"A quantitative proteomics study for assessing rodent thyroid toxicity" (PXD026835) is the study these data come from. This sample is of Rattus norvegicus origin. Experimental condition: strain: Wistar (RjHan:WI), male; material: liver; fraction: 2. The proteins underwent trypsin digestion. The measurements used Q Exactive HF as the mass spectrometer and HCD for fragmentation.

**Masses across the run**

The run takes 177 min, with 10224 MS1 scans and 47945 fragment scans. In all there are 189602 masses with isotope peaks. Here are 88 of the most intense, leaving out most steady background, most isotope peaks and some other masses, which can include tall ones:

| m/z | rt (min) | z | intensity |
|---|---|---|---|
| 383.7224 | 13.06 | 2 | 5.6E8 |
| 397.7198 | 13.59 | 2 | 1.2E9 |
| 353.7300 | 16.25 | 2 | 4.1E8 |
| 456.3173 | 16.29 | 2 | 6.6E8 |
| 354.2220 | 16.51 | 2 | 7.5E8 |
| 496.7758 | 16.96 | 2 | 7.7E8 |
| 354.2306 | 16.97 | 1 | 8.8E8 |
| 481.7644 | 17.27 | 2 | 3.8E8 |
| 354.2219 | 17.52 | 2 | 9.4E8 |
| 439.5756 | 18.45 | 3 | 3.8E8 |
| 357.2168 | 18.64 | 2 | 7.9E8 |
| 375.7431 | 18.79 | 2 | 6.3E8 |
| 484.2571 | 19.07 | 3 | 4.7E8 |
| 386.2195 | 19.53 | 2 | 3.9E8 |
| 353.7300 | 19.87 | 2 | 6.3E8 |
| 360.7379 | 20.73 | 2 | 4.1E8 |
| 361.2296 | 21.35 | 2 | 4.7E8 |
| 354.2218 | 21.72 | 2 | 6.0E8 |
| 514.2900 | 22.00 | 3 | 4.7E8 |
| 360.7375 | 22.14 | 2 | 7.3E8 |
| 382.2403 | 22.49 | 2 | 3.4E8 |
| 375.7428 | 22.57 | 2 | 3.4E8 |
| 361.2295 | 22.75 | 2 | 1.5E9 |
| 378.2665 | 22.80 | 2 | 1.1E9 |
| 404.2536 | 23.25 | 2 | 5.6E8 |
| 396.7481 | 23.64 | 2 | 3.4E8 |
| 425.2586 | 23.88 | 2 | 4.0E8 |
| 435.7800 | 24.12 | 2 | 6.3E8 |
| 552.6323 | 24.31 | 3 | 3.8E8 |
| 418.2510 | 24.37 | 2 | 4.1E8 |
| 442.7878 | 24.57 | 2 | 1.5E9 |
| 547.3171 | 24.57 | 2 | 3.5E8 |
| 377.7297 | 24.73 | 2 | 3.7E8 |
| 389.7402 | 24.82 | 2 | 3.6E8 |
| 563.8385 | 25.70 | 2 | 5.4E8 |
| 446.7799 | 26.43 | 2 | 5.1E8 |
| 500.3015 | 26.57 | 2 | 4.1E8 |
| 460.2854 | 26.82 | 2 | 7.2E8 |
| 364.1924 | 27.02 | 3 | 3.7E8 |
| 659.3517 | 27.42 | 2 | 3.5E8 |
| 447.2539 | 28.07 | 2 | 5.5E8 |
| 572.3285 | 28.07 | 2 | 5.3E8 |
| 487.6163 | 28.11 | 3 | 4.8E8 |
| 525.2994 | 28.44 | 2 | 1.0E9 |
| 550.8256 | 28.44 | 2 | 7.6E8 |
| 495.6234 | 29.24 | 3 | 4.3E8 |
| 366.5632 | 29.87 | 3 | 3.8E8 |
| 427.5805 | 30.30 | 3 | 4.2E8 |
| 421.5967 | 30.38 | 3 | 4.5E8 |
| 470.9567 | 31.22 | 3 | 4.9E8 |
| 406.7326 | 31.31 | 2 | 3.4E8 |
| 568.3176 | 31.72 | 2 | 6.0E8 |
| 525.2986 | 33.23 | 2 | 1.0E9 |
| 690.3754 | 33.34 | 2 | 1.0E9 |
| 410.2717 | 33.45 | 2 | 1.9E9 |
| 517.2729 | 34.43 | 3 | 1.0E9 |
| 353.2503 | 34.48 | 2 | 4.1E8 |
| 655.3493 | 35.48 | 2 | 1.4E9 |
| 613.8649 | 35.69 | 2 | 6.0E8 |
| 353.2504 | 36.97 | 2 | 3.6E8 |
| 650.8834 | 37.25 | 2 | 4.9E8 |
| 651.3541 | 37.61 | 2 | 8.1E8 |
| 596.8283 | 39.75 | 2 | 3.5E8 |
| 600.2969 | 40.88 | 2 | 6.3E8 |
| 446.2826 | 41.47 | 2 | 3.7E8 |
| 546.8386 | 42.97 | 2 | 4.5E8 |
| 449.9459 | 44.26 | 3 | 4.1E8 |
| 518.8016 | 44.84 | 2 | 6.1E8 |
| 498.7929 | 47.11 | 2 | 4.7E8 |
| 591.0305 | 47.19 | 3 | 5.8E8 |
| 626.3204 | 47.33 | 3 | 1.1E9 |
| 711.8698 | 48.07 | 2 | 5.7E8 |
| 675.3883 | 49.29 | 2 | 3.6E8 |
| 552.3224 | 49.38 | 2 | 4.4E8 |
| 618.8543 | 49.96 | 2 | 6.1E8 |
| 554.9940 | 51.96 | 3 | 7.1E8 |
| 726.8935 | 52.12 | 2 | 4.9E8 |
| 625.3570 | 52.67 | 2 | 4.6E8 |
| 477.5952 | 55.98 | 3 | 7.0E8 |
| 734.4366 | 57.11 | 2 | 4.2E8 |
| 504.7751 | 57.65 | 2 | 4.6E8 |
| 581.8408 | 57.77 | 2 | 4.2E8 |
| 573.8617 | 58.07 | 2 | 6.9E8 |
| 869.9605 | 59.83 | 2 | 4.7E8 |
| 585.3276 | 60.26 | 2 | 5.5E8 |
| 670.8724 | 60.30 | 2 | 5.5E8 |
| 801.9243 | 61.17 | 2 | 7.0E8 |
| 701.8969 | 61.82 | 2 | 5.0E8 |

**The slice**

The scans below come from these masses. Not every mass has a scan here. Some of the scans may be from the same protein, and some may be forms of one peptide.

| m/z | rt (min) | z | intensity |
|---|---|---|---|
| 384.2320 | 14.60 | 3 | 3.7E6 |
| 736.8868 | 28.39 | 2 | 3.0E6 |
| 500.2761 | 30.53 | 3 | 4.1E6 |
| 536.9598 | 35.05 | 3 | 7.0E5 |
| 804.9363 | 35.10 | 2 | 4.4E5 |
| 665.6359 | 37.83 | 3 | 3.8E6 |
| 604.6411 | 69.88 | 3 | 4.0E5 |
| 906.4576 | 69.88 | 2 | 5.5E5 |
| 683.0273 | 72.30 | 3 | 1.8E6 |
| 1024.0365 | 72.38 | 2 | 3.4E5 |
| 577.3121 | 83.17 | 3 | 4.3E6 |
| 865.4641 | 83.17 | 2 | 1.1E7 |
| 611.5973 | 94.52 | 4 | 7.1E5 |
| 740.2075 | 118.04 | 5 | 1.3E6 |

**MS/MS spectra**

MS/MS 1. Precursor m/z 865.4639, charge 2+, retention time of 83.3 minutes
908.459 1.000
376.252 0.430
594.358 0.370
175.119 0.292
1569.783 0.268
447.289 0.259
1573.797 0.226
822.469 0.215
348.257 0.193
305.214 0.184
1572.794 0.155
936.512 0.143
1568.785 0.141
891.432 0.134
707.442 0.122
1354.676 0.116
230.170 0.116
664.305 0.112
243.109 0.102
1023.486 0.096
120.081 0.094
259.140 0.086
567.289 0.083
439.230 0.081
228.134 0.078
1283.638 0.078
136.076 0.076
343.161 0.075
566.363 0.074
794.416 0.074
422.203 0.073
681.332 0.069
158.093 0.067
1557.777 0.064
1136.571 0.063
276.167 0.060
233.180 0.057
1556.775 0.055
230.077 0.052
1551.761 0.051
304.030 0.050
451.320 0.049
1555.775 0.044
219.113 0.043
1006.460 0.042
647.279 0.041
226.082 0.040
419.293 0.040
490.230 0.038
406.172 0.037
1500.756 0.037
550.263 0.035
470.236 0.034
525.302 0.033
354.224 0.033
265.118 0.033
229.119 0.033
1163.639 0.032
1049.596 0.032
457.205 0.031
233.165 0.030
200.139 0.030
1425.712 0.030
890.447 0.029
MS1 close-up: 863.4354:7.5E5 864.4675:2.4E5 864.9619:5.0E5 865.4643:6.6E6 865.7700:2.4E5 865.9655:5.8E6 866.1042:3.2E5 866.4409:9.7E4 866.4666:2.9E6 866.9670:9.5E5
Peak labels: 175.12 (y1 +R), 276.17 (y2 +T), 439.23 (y3 +Y), 567.29 (y4 +Q), 681.33 (y5 +N), 794.42 (y6 +L), 908.46 (y7 +N), 1023.49 (y8 +D), 1136.57 (y9 +I), 1283.64 (y10 +F), 1354.68 (y11 +A), 376.25 (b1 +(tmtpro)-A), 447.29 (b2 +A), 594.36 (b3 +F), 707.44 (b4 +I), 822.47 (b5 +D), 936.51 (b6 +N), 1049.60 (b7 +L), 1163.64 (b8 +N), 158.09 (y1-NH3), 259.14 (y2-NH3), 422.20 (y3-NH3), 550.26 (y4-NH3), 664.31 (y5-NH3), 890.45 (y7-H2O), 891.43 (y7-NH3), 1006.46 (y8-NH3), 348.26 (a1), 419.29 (a2), 566.36 (a3), 200.14 (internal-NL-CO), 219.11 (internal-AF), 228.13 (internal-NL), 229.12 (internal-ID), 230.08 (internal-DN), 243.11 (internal-NQ), 265.12 (internal-YT), 343.16 (internal-IDN), 406.17 (internal-NQY), 457.21 (internal-DNLN), 470.24 (internal-NLNQ), 490.23 (internal-FIDN), 120.08 (immonium F), 136.08 (immonium Y), 305.21 (tag ion)
Ranked matches:
1. (tmtpro)-AAFIDNLNQYTR, almost certain, 99%
From: Kynurenine--oxoglutarate transaminase 3 (Kyat3, Q58FK9)

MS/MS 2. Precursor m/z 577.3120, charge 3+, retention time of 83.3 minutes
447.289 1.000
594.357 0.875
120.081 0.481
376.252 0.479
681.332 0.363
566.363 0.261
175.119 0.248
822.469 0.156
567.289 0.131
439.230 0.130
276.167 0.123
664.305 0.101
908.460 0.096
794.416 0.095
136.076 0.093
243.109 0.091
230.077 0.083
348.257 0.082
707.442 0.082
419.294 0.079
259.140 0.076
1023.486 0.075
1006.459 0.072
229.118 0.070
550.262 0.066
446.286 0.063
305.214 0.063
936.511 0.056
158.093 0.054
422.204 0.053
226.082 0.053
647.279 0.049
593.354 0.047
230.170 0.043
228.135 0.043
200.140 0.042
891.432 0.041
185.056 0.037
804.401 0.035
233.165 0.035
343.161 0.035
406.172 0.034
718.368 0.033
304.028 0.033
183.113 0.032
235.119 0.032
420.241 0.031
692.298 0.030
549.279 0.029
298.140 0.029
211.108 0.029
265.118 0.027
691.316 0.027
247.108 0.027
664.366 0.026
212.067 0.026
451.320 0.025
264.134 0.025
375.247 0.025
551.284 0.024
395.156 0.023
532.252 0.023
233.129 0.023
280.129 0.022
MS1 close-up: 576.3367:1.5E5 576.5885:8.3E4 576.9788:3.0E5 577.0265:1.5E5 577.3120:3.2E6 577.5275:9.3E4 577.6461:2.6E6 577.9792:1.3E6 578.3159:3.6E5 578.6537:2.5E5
Same neutral mass as scan 1, in a different charge state and at about the same time. Shared peaks include that scan's y1, y2, y3, y4, y5, y6, y7 and y8.
Peak labels: 175.12 (y1 +R), 276.17 (y2 +T), 439.23 (y3 +Y), 567.29 (y4 +Q), 681.33 (y5 +N), 794.42 (y6 +L), 908.46 (y7 +N), 1023.49 (y8 +D), 376.25 (b1 +(tmtpro)-A), 447.29 (b2 +A), 594.36 (b3 +F), 707.44 (b4 +I), 822.47 (b5 +D), 936.51 (b6 +N), 158.09 (y1-NH3), 259.14 (y2-NH3), 422.20 (y3-NH3), 549.28 (y4-H2O), 550.26 (y4-NH3), 664.31 (y5-NH3), 891.43 (y7-NH3), 1006.46 (y8-NH3), 348.26 (a1), 419.29 (a2), 566.36 (a3), 200.14 (internal-NL-CO), 228.14 (internal-NL), 229.12 (internal-ID), 230.08 (internal-DN), 243.11 (internal-NQ), 247.11 (internal-YT-H2O), 265.12 (internal-YT), 343.16 (internal-IDN), 406.17 (internal-NQY), 120.08 (immonium F), 136.08 (immonium Y), 305.21 (tag ion)
Ranked matches:
1. (tmtpro)-AAFIDNLNQYTR, almost certain, 99%
From: Kynurenine--oxoglutarate transaminase 3 (Kyat3, Q58FK9)

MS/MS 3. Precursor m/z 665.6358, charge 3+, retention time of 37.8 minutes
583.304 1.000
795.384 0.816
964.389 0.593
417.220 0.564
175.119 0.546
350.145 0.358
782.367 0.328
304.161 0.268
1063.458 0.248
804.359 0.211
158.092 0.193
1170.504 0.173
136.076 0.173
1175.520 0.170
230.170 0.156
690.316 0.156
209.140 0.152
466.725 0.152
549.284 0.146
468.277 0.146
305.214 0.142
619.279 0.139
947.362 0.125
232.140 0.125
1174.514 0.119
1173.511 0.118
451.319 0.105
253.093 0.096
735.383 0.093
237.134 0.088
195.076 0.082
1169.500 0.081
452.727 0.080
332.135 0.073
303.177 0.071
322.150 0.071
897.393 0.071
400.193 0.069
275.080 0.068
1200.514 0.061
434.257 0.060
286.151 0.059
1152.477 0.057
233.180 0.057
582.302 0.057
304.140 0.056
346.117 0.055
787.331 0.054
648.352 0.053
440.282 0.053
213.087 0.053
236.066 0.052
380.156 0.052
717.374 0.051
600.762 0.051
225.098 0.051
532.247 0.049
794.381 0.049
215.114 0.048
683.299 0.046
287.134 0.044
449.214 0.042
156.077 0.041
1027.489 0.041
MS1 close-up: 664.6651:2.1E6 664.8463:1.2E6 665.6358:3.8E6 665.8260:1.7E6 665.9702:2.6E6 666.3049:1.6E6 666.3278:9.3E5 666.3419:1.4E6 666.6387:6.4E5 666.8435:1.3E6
Peak labels: 175.12 (y1 +R), 232.14 (y2 +G), 303.18 (y3 +A), 417.22 (y4 +N), 532.25 (y5 +D), 619.28 (y6 +S), 690.32 (y7 +A), 804.36 (y8 +N), 964.39 (y9 +C(cam)), 1063.46 (y10 +V), 1200.51 (y11 +H), 600.76 (y11++), 468.28 (b1 +(tmtpro)-Y), 583.30 (b2 +D), 795.38 (b4 +PD), 466.73 (b5++ +H), 158.09 (y1-NH3), 215.11 (y2-NH3), 286.15 (y3-NH3), 400.19 (y4-NH3), 787.33 (y8-NH3), 947.36 (y9-NH3), 440.28 (a1), 209.14 (internal-HV-CO), 213.09 (internal-DP), 225.10 (internal-DH-CO), 237.13 (internal-HV), 253.09 (internal-DH), 275.08 (internal-C(cam)N), 346.12 (internal-C(cam)NA), 350.15 (internal-PDH), 449.21 (internal-PDHV), 136.08 (immonium Y), 305.21 (tag ion)
Ranked matches:
1. (tmtpro)-YDPDHVC(cam)NASDNAGR, almost certain, 99%
From: Selenoprotein O (Selenoo, B2GVA1)

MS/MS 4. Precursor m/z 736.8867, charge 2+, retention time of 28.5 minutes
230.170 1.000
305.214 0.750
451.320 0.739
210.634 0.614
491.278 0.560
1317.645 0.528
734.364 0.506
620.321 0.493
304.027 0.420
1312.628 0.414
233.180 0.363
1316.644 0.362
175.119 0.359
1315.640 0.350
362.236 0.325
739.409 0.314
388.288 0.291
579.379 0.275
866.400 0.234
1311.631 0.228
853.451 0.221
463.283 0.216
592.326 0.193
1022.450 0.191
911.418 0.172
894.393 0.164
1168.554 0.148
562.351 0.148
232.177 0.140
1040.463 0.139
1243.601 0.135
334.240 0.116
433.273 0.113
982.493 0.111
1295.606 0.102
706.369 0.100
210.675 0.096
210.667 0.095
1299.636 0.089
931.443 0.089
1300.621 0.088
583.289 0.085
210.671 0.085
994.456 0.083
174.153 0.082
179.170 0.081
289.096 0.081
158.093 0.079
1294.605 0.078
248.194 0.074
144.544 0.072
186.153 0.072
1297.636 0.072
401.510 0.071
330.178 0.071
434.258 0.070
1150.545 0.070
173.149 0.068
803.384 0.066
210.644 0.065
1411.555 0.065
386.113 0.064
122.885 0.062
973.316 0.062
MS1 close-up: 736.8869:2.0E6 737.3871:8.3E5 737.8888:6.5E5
Peak labels: 451.32 (y1 +K(tmtpro)), 579.38 (y2 +Q), 739.41 (y3 +C(cam)), 853.45 (y4 +N), 982.49 (y5 +E), 362.24 (b1 +(tmtpro)-G), 491.28 (b2 +E), 620.32 (b3 +E), 734.36 (b4 +N), 894.39 (b5 +C(cam)), 1022.45 (b6 +Q), 562.35 (y2-NH3), 334.24 (a1), 463.28 (a2), 592.33 (a3), 706.37 (a4), 866.40 (a5), 994.46 (a6), 305.21 (tag ion)
Ranked matches:
1. (tmtpro)-GEENC(cam)QK(tmtpro), almost certain, 99%
From: Receptor protein-tyrosine kinase (Egfr, A0ABK0LZB0)

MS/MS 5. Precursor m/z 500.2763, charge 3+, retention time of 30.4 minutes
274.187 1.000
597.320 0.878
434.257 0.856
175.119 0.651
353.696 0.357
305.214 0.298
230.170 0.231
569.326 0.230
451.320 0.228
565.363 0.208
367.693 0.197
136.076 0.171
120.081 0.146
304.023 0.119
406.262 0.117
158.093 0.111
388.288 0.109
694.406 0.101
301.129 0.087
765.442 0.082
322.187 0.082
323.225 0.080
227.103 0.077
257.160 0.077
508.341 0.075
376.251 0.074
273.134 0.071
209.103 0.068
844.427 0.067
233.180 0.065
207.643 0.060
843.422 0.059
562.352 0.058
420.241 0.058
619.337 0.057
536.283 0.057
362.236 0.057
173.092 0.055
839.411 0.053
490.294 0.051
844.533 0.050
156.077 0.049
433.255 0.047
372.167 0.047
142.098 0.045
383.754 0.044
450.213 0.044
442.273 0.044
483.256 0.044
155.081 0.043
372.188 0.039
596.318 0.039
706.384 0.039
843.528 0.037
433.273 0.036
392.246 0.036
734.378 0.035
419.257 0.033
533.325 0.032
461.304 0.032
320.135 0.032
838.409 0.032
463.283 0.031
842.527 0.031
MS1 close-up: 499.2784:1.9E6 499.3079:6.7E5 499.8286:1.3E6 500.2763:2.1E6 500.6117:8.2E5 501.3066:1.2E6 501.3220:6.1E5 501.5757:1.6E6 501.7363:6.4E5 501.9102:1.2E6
Peak labels: 451.32 (y1 +K(tmtpro)), 508.34 (y2 +G), 565.36 (y3 +G), 694.41 (y4 +E), 765.44 (y5 +A), 434.26 (b1 +(tmtpro)-E), 597.32 (b2 +Y), 734.38 (b3 +H), 367.69 (b3++), 406.26 (a1), 569.33 (a2), 706.38 (a3), 372.17 (internal-YHA), 136.08 (immonium Y), 305.21 (tag ion)
Ranked matches:
1. (tmtpro)-EYHAEGGK(tmtpro), almost certain, 99%
From: Receptor protein-tyrosine kinase (Egfr, A0ABK0LZB0)

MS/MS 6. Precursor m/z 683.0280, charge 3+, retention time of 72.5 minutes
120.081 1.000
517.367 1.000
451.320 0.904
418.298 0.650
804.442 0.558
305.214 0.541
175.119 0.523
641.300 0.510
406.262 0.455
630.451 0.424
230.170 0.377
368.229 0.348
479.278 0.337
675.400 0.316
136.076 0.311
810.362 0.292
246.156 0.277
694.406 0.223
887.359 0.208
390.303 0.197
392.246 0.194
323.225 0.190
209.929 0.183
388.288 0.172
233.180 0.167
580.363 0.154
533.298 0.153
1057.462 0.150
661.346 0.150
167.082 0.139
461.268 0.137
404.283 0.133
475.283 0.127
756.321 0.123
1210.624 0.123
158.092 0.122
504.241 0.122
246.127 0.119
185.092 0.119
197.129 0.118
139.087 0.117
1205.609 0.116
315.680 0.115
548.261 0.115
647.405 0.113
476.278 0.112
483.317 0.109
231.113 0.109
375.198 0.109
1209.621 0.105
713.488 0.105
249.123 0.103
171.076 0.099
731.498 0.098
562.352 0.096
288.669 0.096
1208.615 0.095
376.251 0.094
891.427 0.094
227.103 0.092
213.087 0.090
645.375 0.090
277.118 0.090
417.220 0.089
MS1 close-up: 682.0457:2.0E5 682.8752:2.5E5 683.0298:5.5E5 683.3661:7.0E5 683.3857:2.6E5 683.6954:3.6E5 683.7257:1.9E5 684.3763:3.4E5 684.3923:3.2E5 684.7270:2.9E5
Peak labels: 451.32 (y1 +K(tmtpro)), 580.36 (y2 +E), 694.41 (y3 +N), 392.25 (b1 +(tmtpro)-S), 479.28 (b2 +S), 675.40 (b4 +PV), 804.44 (b5 +E), 562.35 (y2-H2O), 461.27 (b2-H2O), 647.41 (a4), 120.08 (immonium F), 305.21 (tag ion)
Ranked matches:
1. (tmtpro)-SSPVEFEC(cam)INEK(tmtpro), almost certain, 99%
From: Copine 3 (Cpne3, D3ZLA3)

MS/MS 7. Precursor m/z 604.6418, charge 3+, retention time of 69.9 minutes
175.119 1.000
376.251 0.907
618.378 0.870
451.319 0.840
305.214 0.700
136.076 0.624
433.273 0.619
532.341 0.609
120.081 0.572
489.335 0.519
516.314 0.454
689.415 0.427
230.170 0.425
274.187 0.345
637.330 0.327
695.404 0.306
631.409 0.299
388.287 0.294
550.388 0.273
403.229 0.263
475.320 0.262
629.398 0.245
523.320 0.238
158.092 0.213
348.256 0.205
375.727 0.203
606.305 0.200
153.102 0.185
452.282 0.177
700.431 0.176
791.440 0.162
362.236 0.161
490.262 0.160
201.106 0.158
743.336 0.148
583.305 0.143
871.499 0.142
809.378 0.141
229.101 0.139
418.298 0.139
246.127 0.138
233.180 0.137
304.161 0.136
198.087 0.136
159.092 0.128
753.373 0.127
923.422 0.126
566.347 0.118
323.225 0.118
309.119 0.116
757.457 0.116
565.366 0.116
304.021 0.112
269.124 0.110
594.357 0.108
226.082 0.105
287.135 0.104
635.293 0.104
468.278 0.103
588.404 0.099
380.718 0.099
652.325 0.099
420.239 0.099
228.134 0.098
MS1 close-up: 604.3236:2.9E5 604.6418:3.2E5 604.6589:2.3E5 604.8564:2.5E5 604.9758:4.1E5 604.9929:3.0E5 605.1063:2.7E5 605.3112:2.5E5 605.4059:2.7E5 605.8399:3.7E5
Peak labels: 175.12 (y1 +R), 274.19 (y2 +V), 403.23 (y3 +E), 490.26 (y4 +S), 637.33 (y5 +F), 809.38 (y7 +GD), 923.42 (y8 +N), 376.25 (b1 +(tmtpro)-A), 489.34 (b2 +I), 618.38 (b3 +E), 689.42 (b4 +A), 158.09 (y1-NH3), 348.26 (a1), 120.08 (immonium F), 305.21 (tag ion)
Ranked matches:
1. (tmtpro)-AIEAAENGDFSEVR, almost certain, 99%
From: Selenoprotein O (Selenoo, B2GVA1)

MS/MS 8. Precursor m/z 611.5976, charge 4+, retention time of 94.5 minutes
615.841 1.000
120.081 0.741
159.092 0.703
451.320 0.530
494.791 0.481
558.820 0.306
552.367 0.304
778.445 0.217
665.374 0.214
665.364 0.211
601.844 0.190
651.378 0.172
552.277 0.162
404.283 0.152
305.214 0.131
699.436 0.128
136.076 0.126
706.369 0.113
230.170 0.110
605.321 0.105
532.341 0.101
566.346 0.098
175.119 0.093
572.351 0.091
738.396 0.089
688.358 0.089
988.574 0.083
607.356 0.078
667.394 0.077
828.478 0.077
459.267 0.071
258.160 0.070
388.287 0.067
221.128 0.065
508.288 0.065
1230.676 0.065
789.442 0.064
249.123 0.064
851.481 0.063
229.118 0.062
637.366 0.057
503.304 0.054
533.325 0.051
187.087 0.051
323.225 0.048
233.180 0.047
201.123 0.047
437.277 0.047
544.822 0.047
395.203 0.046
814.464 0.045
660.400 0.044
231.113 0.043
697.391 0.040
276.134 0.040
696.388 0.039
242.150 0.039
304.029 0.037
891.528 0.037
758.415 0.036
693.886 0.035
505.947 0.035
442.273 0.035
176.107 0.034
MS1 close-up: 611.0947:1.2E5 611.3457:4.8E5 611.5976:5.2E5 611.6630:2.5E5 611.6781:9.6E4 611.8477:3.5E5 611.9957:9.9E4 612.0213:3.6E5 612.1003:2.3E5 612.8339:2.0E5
Peak labels: 451.32 (y1 +K(tmtpro)), 552.37 (y2 +T), 699.44 (y3 +F), 828.48 (y4 +E), 437.28 (b5++), 988.57 (b6 +D), 494.79 (b6++), 558.82 (b7++ +Q), 1230.68 (b8 +N), 615.84 (b8++), 665.37 (b9++ +V), 758.42 (b10++ +W), 201.12 (internal-LD-CO), 221.13 (internal-FT-CO), 229.12 (internal-LD), 231.11 (internal-FT-H2O), 249.12 (internal-FT), 120.08 (immonium F), 159.09 (immonium W), 305.21 (tag ion)
Ranked matches:
1. (tmtpro)-RIEGLDQNVWVEFTK(tmtpro) picked at isotope +1, almost certain, 99%
From: Kynurenine--oxoglutarate transaminase 3 (Kyat3, Q58FK9)

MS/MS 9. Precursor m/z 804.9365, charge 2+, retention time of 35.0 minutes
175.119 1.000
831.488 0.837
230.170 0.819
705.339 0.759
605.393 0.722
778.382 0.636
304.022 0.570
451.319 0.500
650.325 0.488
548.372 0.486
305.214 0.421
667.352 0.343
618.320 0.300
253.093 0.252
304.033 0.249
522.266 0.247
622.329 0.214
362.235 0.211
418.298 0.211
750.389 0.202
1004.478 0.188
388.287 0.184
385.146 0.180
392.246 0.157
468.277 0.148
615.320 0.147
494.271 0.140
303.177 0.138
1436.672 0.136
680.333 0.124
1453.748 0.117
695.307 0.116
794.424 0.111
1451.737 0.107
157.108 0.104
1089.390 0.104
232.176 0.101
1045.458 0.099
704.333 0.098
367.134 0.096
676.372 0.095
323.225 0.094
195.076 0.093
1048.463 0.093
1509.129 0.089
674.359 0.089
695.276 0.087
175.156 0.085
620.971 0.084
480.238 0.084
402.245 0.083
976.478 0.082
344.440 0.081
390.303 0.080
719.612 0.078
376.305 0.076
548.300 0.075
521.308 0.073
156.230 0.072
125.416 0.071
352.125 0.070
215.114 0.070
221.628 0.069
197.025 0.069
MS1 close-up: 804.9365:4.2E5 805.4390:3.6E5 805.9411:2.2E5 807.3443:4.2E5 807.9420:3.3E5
Peak labels: 451.32 (y1 +K(tmtpro)), 548.37 (y2 +P), 605.39 (y3 +G), 831.49 (y5 +PE), 362.24 (b1 +(tmtpro)-G), 522.27 (b2 +C(cam)), 650.33 (b3 +Q), 778.38 (b4 +Q), 1004.48 (b6 +PE), 615.32 (y8-H2O++), 494.27 (a2), 622.33 (a3), 750.39 (a4), 976.48 (a6), 305.21 (tag ion)
Ranked matches:
1. (tmtpro)-GC(cam)QQPEGPK(tmtpro), almost certain, 99%
From: Receptor protein-tyrosine kinase (Egfr, A0ABK0LZB0)

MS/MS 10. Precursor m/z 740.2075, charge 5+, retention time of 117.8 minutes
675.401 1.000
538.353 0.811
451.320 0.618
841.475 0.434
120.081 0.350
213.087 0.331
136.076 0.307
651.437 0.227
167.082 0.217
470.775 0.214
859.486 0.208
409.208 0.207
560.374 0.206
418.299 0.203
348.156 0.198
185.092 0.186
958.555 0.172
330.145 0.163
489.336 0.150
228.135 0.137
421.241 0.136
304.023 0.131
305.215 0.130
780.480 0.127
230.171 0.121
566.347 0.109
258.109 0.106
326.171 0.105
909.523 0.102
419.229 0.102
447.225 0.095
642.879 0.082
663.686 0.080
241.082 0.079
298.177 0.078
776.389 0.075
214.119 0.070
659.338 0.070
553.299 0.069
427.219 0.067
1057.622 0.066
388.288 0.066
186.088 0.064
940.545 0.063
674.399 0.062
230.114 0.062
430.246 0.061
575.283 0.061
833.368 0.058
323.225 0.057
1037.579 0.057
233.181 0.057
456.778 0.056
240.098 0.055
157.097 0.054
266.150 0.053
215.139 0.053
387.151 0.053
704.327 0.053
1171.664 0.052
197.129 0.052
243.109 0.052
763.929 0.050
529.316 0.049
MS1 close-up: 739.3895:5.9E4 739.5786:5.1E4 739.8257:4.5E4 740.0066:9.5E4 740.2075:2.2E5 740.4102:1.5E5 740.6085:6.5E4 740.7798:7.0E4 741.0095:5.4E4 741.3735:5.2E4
Peak labels: 451.32 (y1 +K(tmtpro)), 538.35 (y2 +S), 651.44 (y3 +L), 780.48 (y4 +E), 909.52 (y5 +E), 1037.58 (y6 +Q), 418.30 (b1 +(tmtpro)-L), 489.34 (b2 +A), 560.37 (b3 +A), 675.40 (b4 +D), 859.49 (b6 +PS), 958.56 (b7 +V), 1057.62 (b8 +V), 1171.66 (b9 +N), 841.48 (b6-H2O), 940.55 (b7-H2O), 157.10 (internal-PS-CO), 167.08 (internal-PS-H2O), 185.09 (internal-PS), 186.09 (internal-GQ), 197.13 (internal-IT-H2O), 213.09 (internal-DP), 214.12 (internal-VN), 215.14 (internal-IT), 228.14 (internal-NL), 230.11 (internal-QE-CO), 240.10 (internal-QE-H2O), 243.11 (internal-GQG), 258.11 (internal-QE), 298.18 (internal-LPS), 326.17 (internal-PDI), 330.15 (internal-PSY-H2O), 348.16 (internal-PSY), 387.15 (internal-QEE), 427.22 (internal-PDIT), 447.23 (internal-PSYV), 575.28 (internal-PSYVQ), 704.33 (internal-PSYVQE), 120.08 (immonium F), 136.08 (immonium Y), 305.22 (tag ion)
Ranked matches:
1. (tmtpro)-LAADPSVVNLGQGFPDITLPSYVQEELSK(tmtpro) picked at isotope +1, almost certain, 99%
From: Kynurenine--oxoglutarate transaminase 3 (Kyat3, Q58FK9)

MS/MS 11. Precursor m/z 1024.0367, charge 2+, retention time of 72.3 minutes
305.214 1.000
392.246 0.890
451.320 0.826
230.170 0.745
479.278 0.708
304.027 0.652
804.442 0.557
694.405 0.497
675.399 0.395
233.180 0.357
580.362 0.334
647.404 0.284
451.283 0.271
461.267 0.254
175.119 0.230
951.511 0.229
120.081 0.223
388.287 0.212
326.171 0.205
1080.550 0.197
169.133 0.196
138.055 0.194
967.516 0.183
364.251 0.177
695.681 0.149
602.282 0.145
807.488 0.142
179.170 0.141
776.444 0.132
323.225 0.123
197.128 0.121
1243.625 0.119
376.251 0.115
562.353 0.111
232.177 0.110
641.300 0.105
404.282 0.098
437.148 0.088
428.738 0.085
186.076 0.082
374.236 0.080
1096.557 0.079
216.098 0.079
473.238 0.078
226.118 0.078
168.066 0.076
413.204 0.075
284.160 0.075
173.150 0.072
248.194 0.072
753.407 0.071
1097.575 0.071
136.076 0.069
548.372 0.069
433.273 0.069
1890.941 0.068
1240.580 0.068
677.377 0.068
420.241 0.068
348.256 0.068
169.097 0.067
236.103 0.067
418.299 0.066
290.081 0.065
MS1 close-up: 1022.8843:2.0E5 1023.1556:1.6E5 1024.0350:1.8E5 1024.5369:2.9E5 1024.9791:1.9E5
The same neutral mass as scan 6, at another charge and at about the same time. Shared peaks include that scan's b1, b2, b4, b5, y1, y2 and y3.
Peak labels: 451.32 (y1 +K(tmtpro)), 580.36 (y2 +E), 694.41 (y3 +N), 807.49 (y4 +I), 967.52 (y5 +C(cam)), 1096.56 (y6 +E), 1243.63 (y7 +F), 392.25 (b1 +(tmtpro)-S), 479.28 (b2 +S), 675.40 (b4 +PV), 804.44 (b5 +E), 951.51 (b6 +F), 1080.55 (b7 +E), 1240.58 (b8 +C(cam)), 562.35 (y2-H2O), 677.38 (y3-NH3), 461.27 (b2-H2O), 364.25 (a1), 451.28 (a2), 647.40 (a4), 776.44 (a5), 169.13 (internal-PV-CO), 197.13 (internal-PV), 284.16 (internal-SPV), 290.08 (internal-EC(cam)), 326.17 (internal-PVE), 413.20 (internal-SPVE), 437.15 (internal-FEC(cam)), 473.24 (internal-PVEF), 602.28 (internal-PVEFE), 120.08 (immonium F), 305.21 (tag ion)
Ranked matches:
1. (tmtpro)-SSPVEFEC(cam)INEK(tmtpro), almost certain, 99%
From: Copine 3 (Cpne3, D3ZLA3)

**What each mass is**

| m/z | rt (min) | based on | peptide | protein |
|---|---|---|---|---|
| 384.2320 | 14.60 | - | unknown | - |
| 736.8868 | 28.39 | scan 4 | (tmtpro)-GEENC(cam)QK(tmtpro) | Egfr |
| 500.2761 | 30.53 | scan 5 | (tmtpro)-EYHAEGGK(tmtpro) | Egfr |
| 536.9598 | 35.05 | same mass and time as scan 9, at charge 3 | (tmtpro)-GC(cam)QQPEGPK(tmtpro) | Egfr |
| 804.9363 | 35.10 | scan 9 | (tmtpro)-GC(cam)QQPEGPK(tmtpro) | Egfr |
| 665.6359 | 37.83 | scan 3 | (tmtpro)-YDPDHVC(cam)NASDNAGR | Selenoo |
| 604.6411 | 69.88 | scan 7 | (tmtpro)-AIEAAENGDFSEVR | Selenoo |
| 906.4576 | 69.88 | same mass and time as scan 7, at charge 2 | (tmtpro)-AIEAAENGDFSEVR | Selenoo |
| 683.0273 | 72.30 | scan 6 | (tmtpro)-SSPVEFEC(cam)INEK(tmtpro) | Cpne3 |
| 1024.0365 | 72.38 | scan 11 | (tmtpro)-SSPVEFEC(cam)INEK(tmtpro) | Cpne3 |
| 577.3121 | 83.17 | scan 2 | (tmtpro)-AAFIDNLNQYTR | Kyat3 |
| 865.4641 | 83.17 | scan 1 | (tmtpro)-AAFIDNLNQYTR | Kyat3 |
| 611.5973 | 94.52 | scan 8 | (tmtpro)-RIEGLDQNVWVEFTK(tmtpro) picked at isotope +1 | Kyat3 |
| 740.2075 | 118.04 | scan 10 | (tmtpro)-LAADPSVVNLGQGFPDITLPSYVQEELSK(tmtpro) picked at isotope +1 | Kyat3 |

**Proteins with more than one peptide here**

- Scans 1, 2, 8 and 10: 3 peptides of Kynurenine--oxoglutarate transaminase 3 (Kyat3, Q58FK9). These scans cover residues 44-99 of its 454 residues.
- Scans 3 and 7: 2 peptides of Selenoprotein O (Selenoo, B2GVA1). These scans cover residues 361-375 and 604-617 of its 666 residues.
- Scans 4, 5 and 9: 3 peptides of Receptor protein-tyrosine kinase (Egfr, A0ABK0LZB0). These scans cover residues 208-214, 640-648 and 874-881 of its 1214 residues.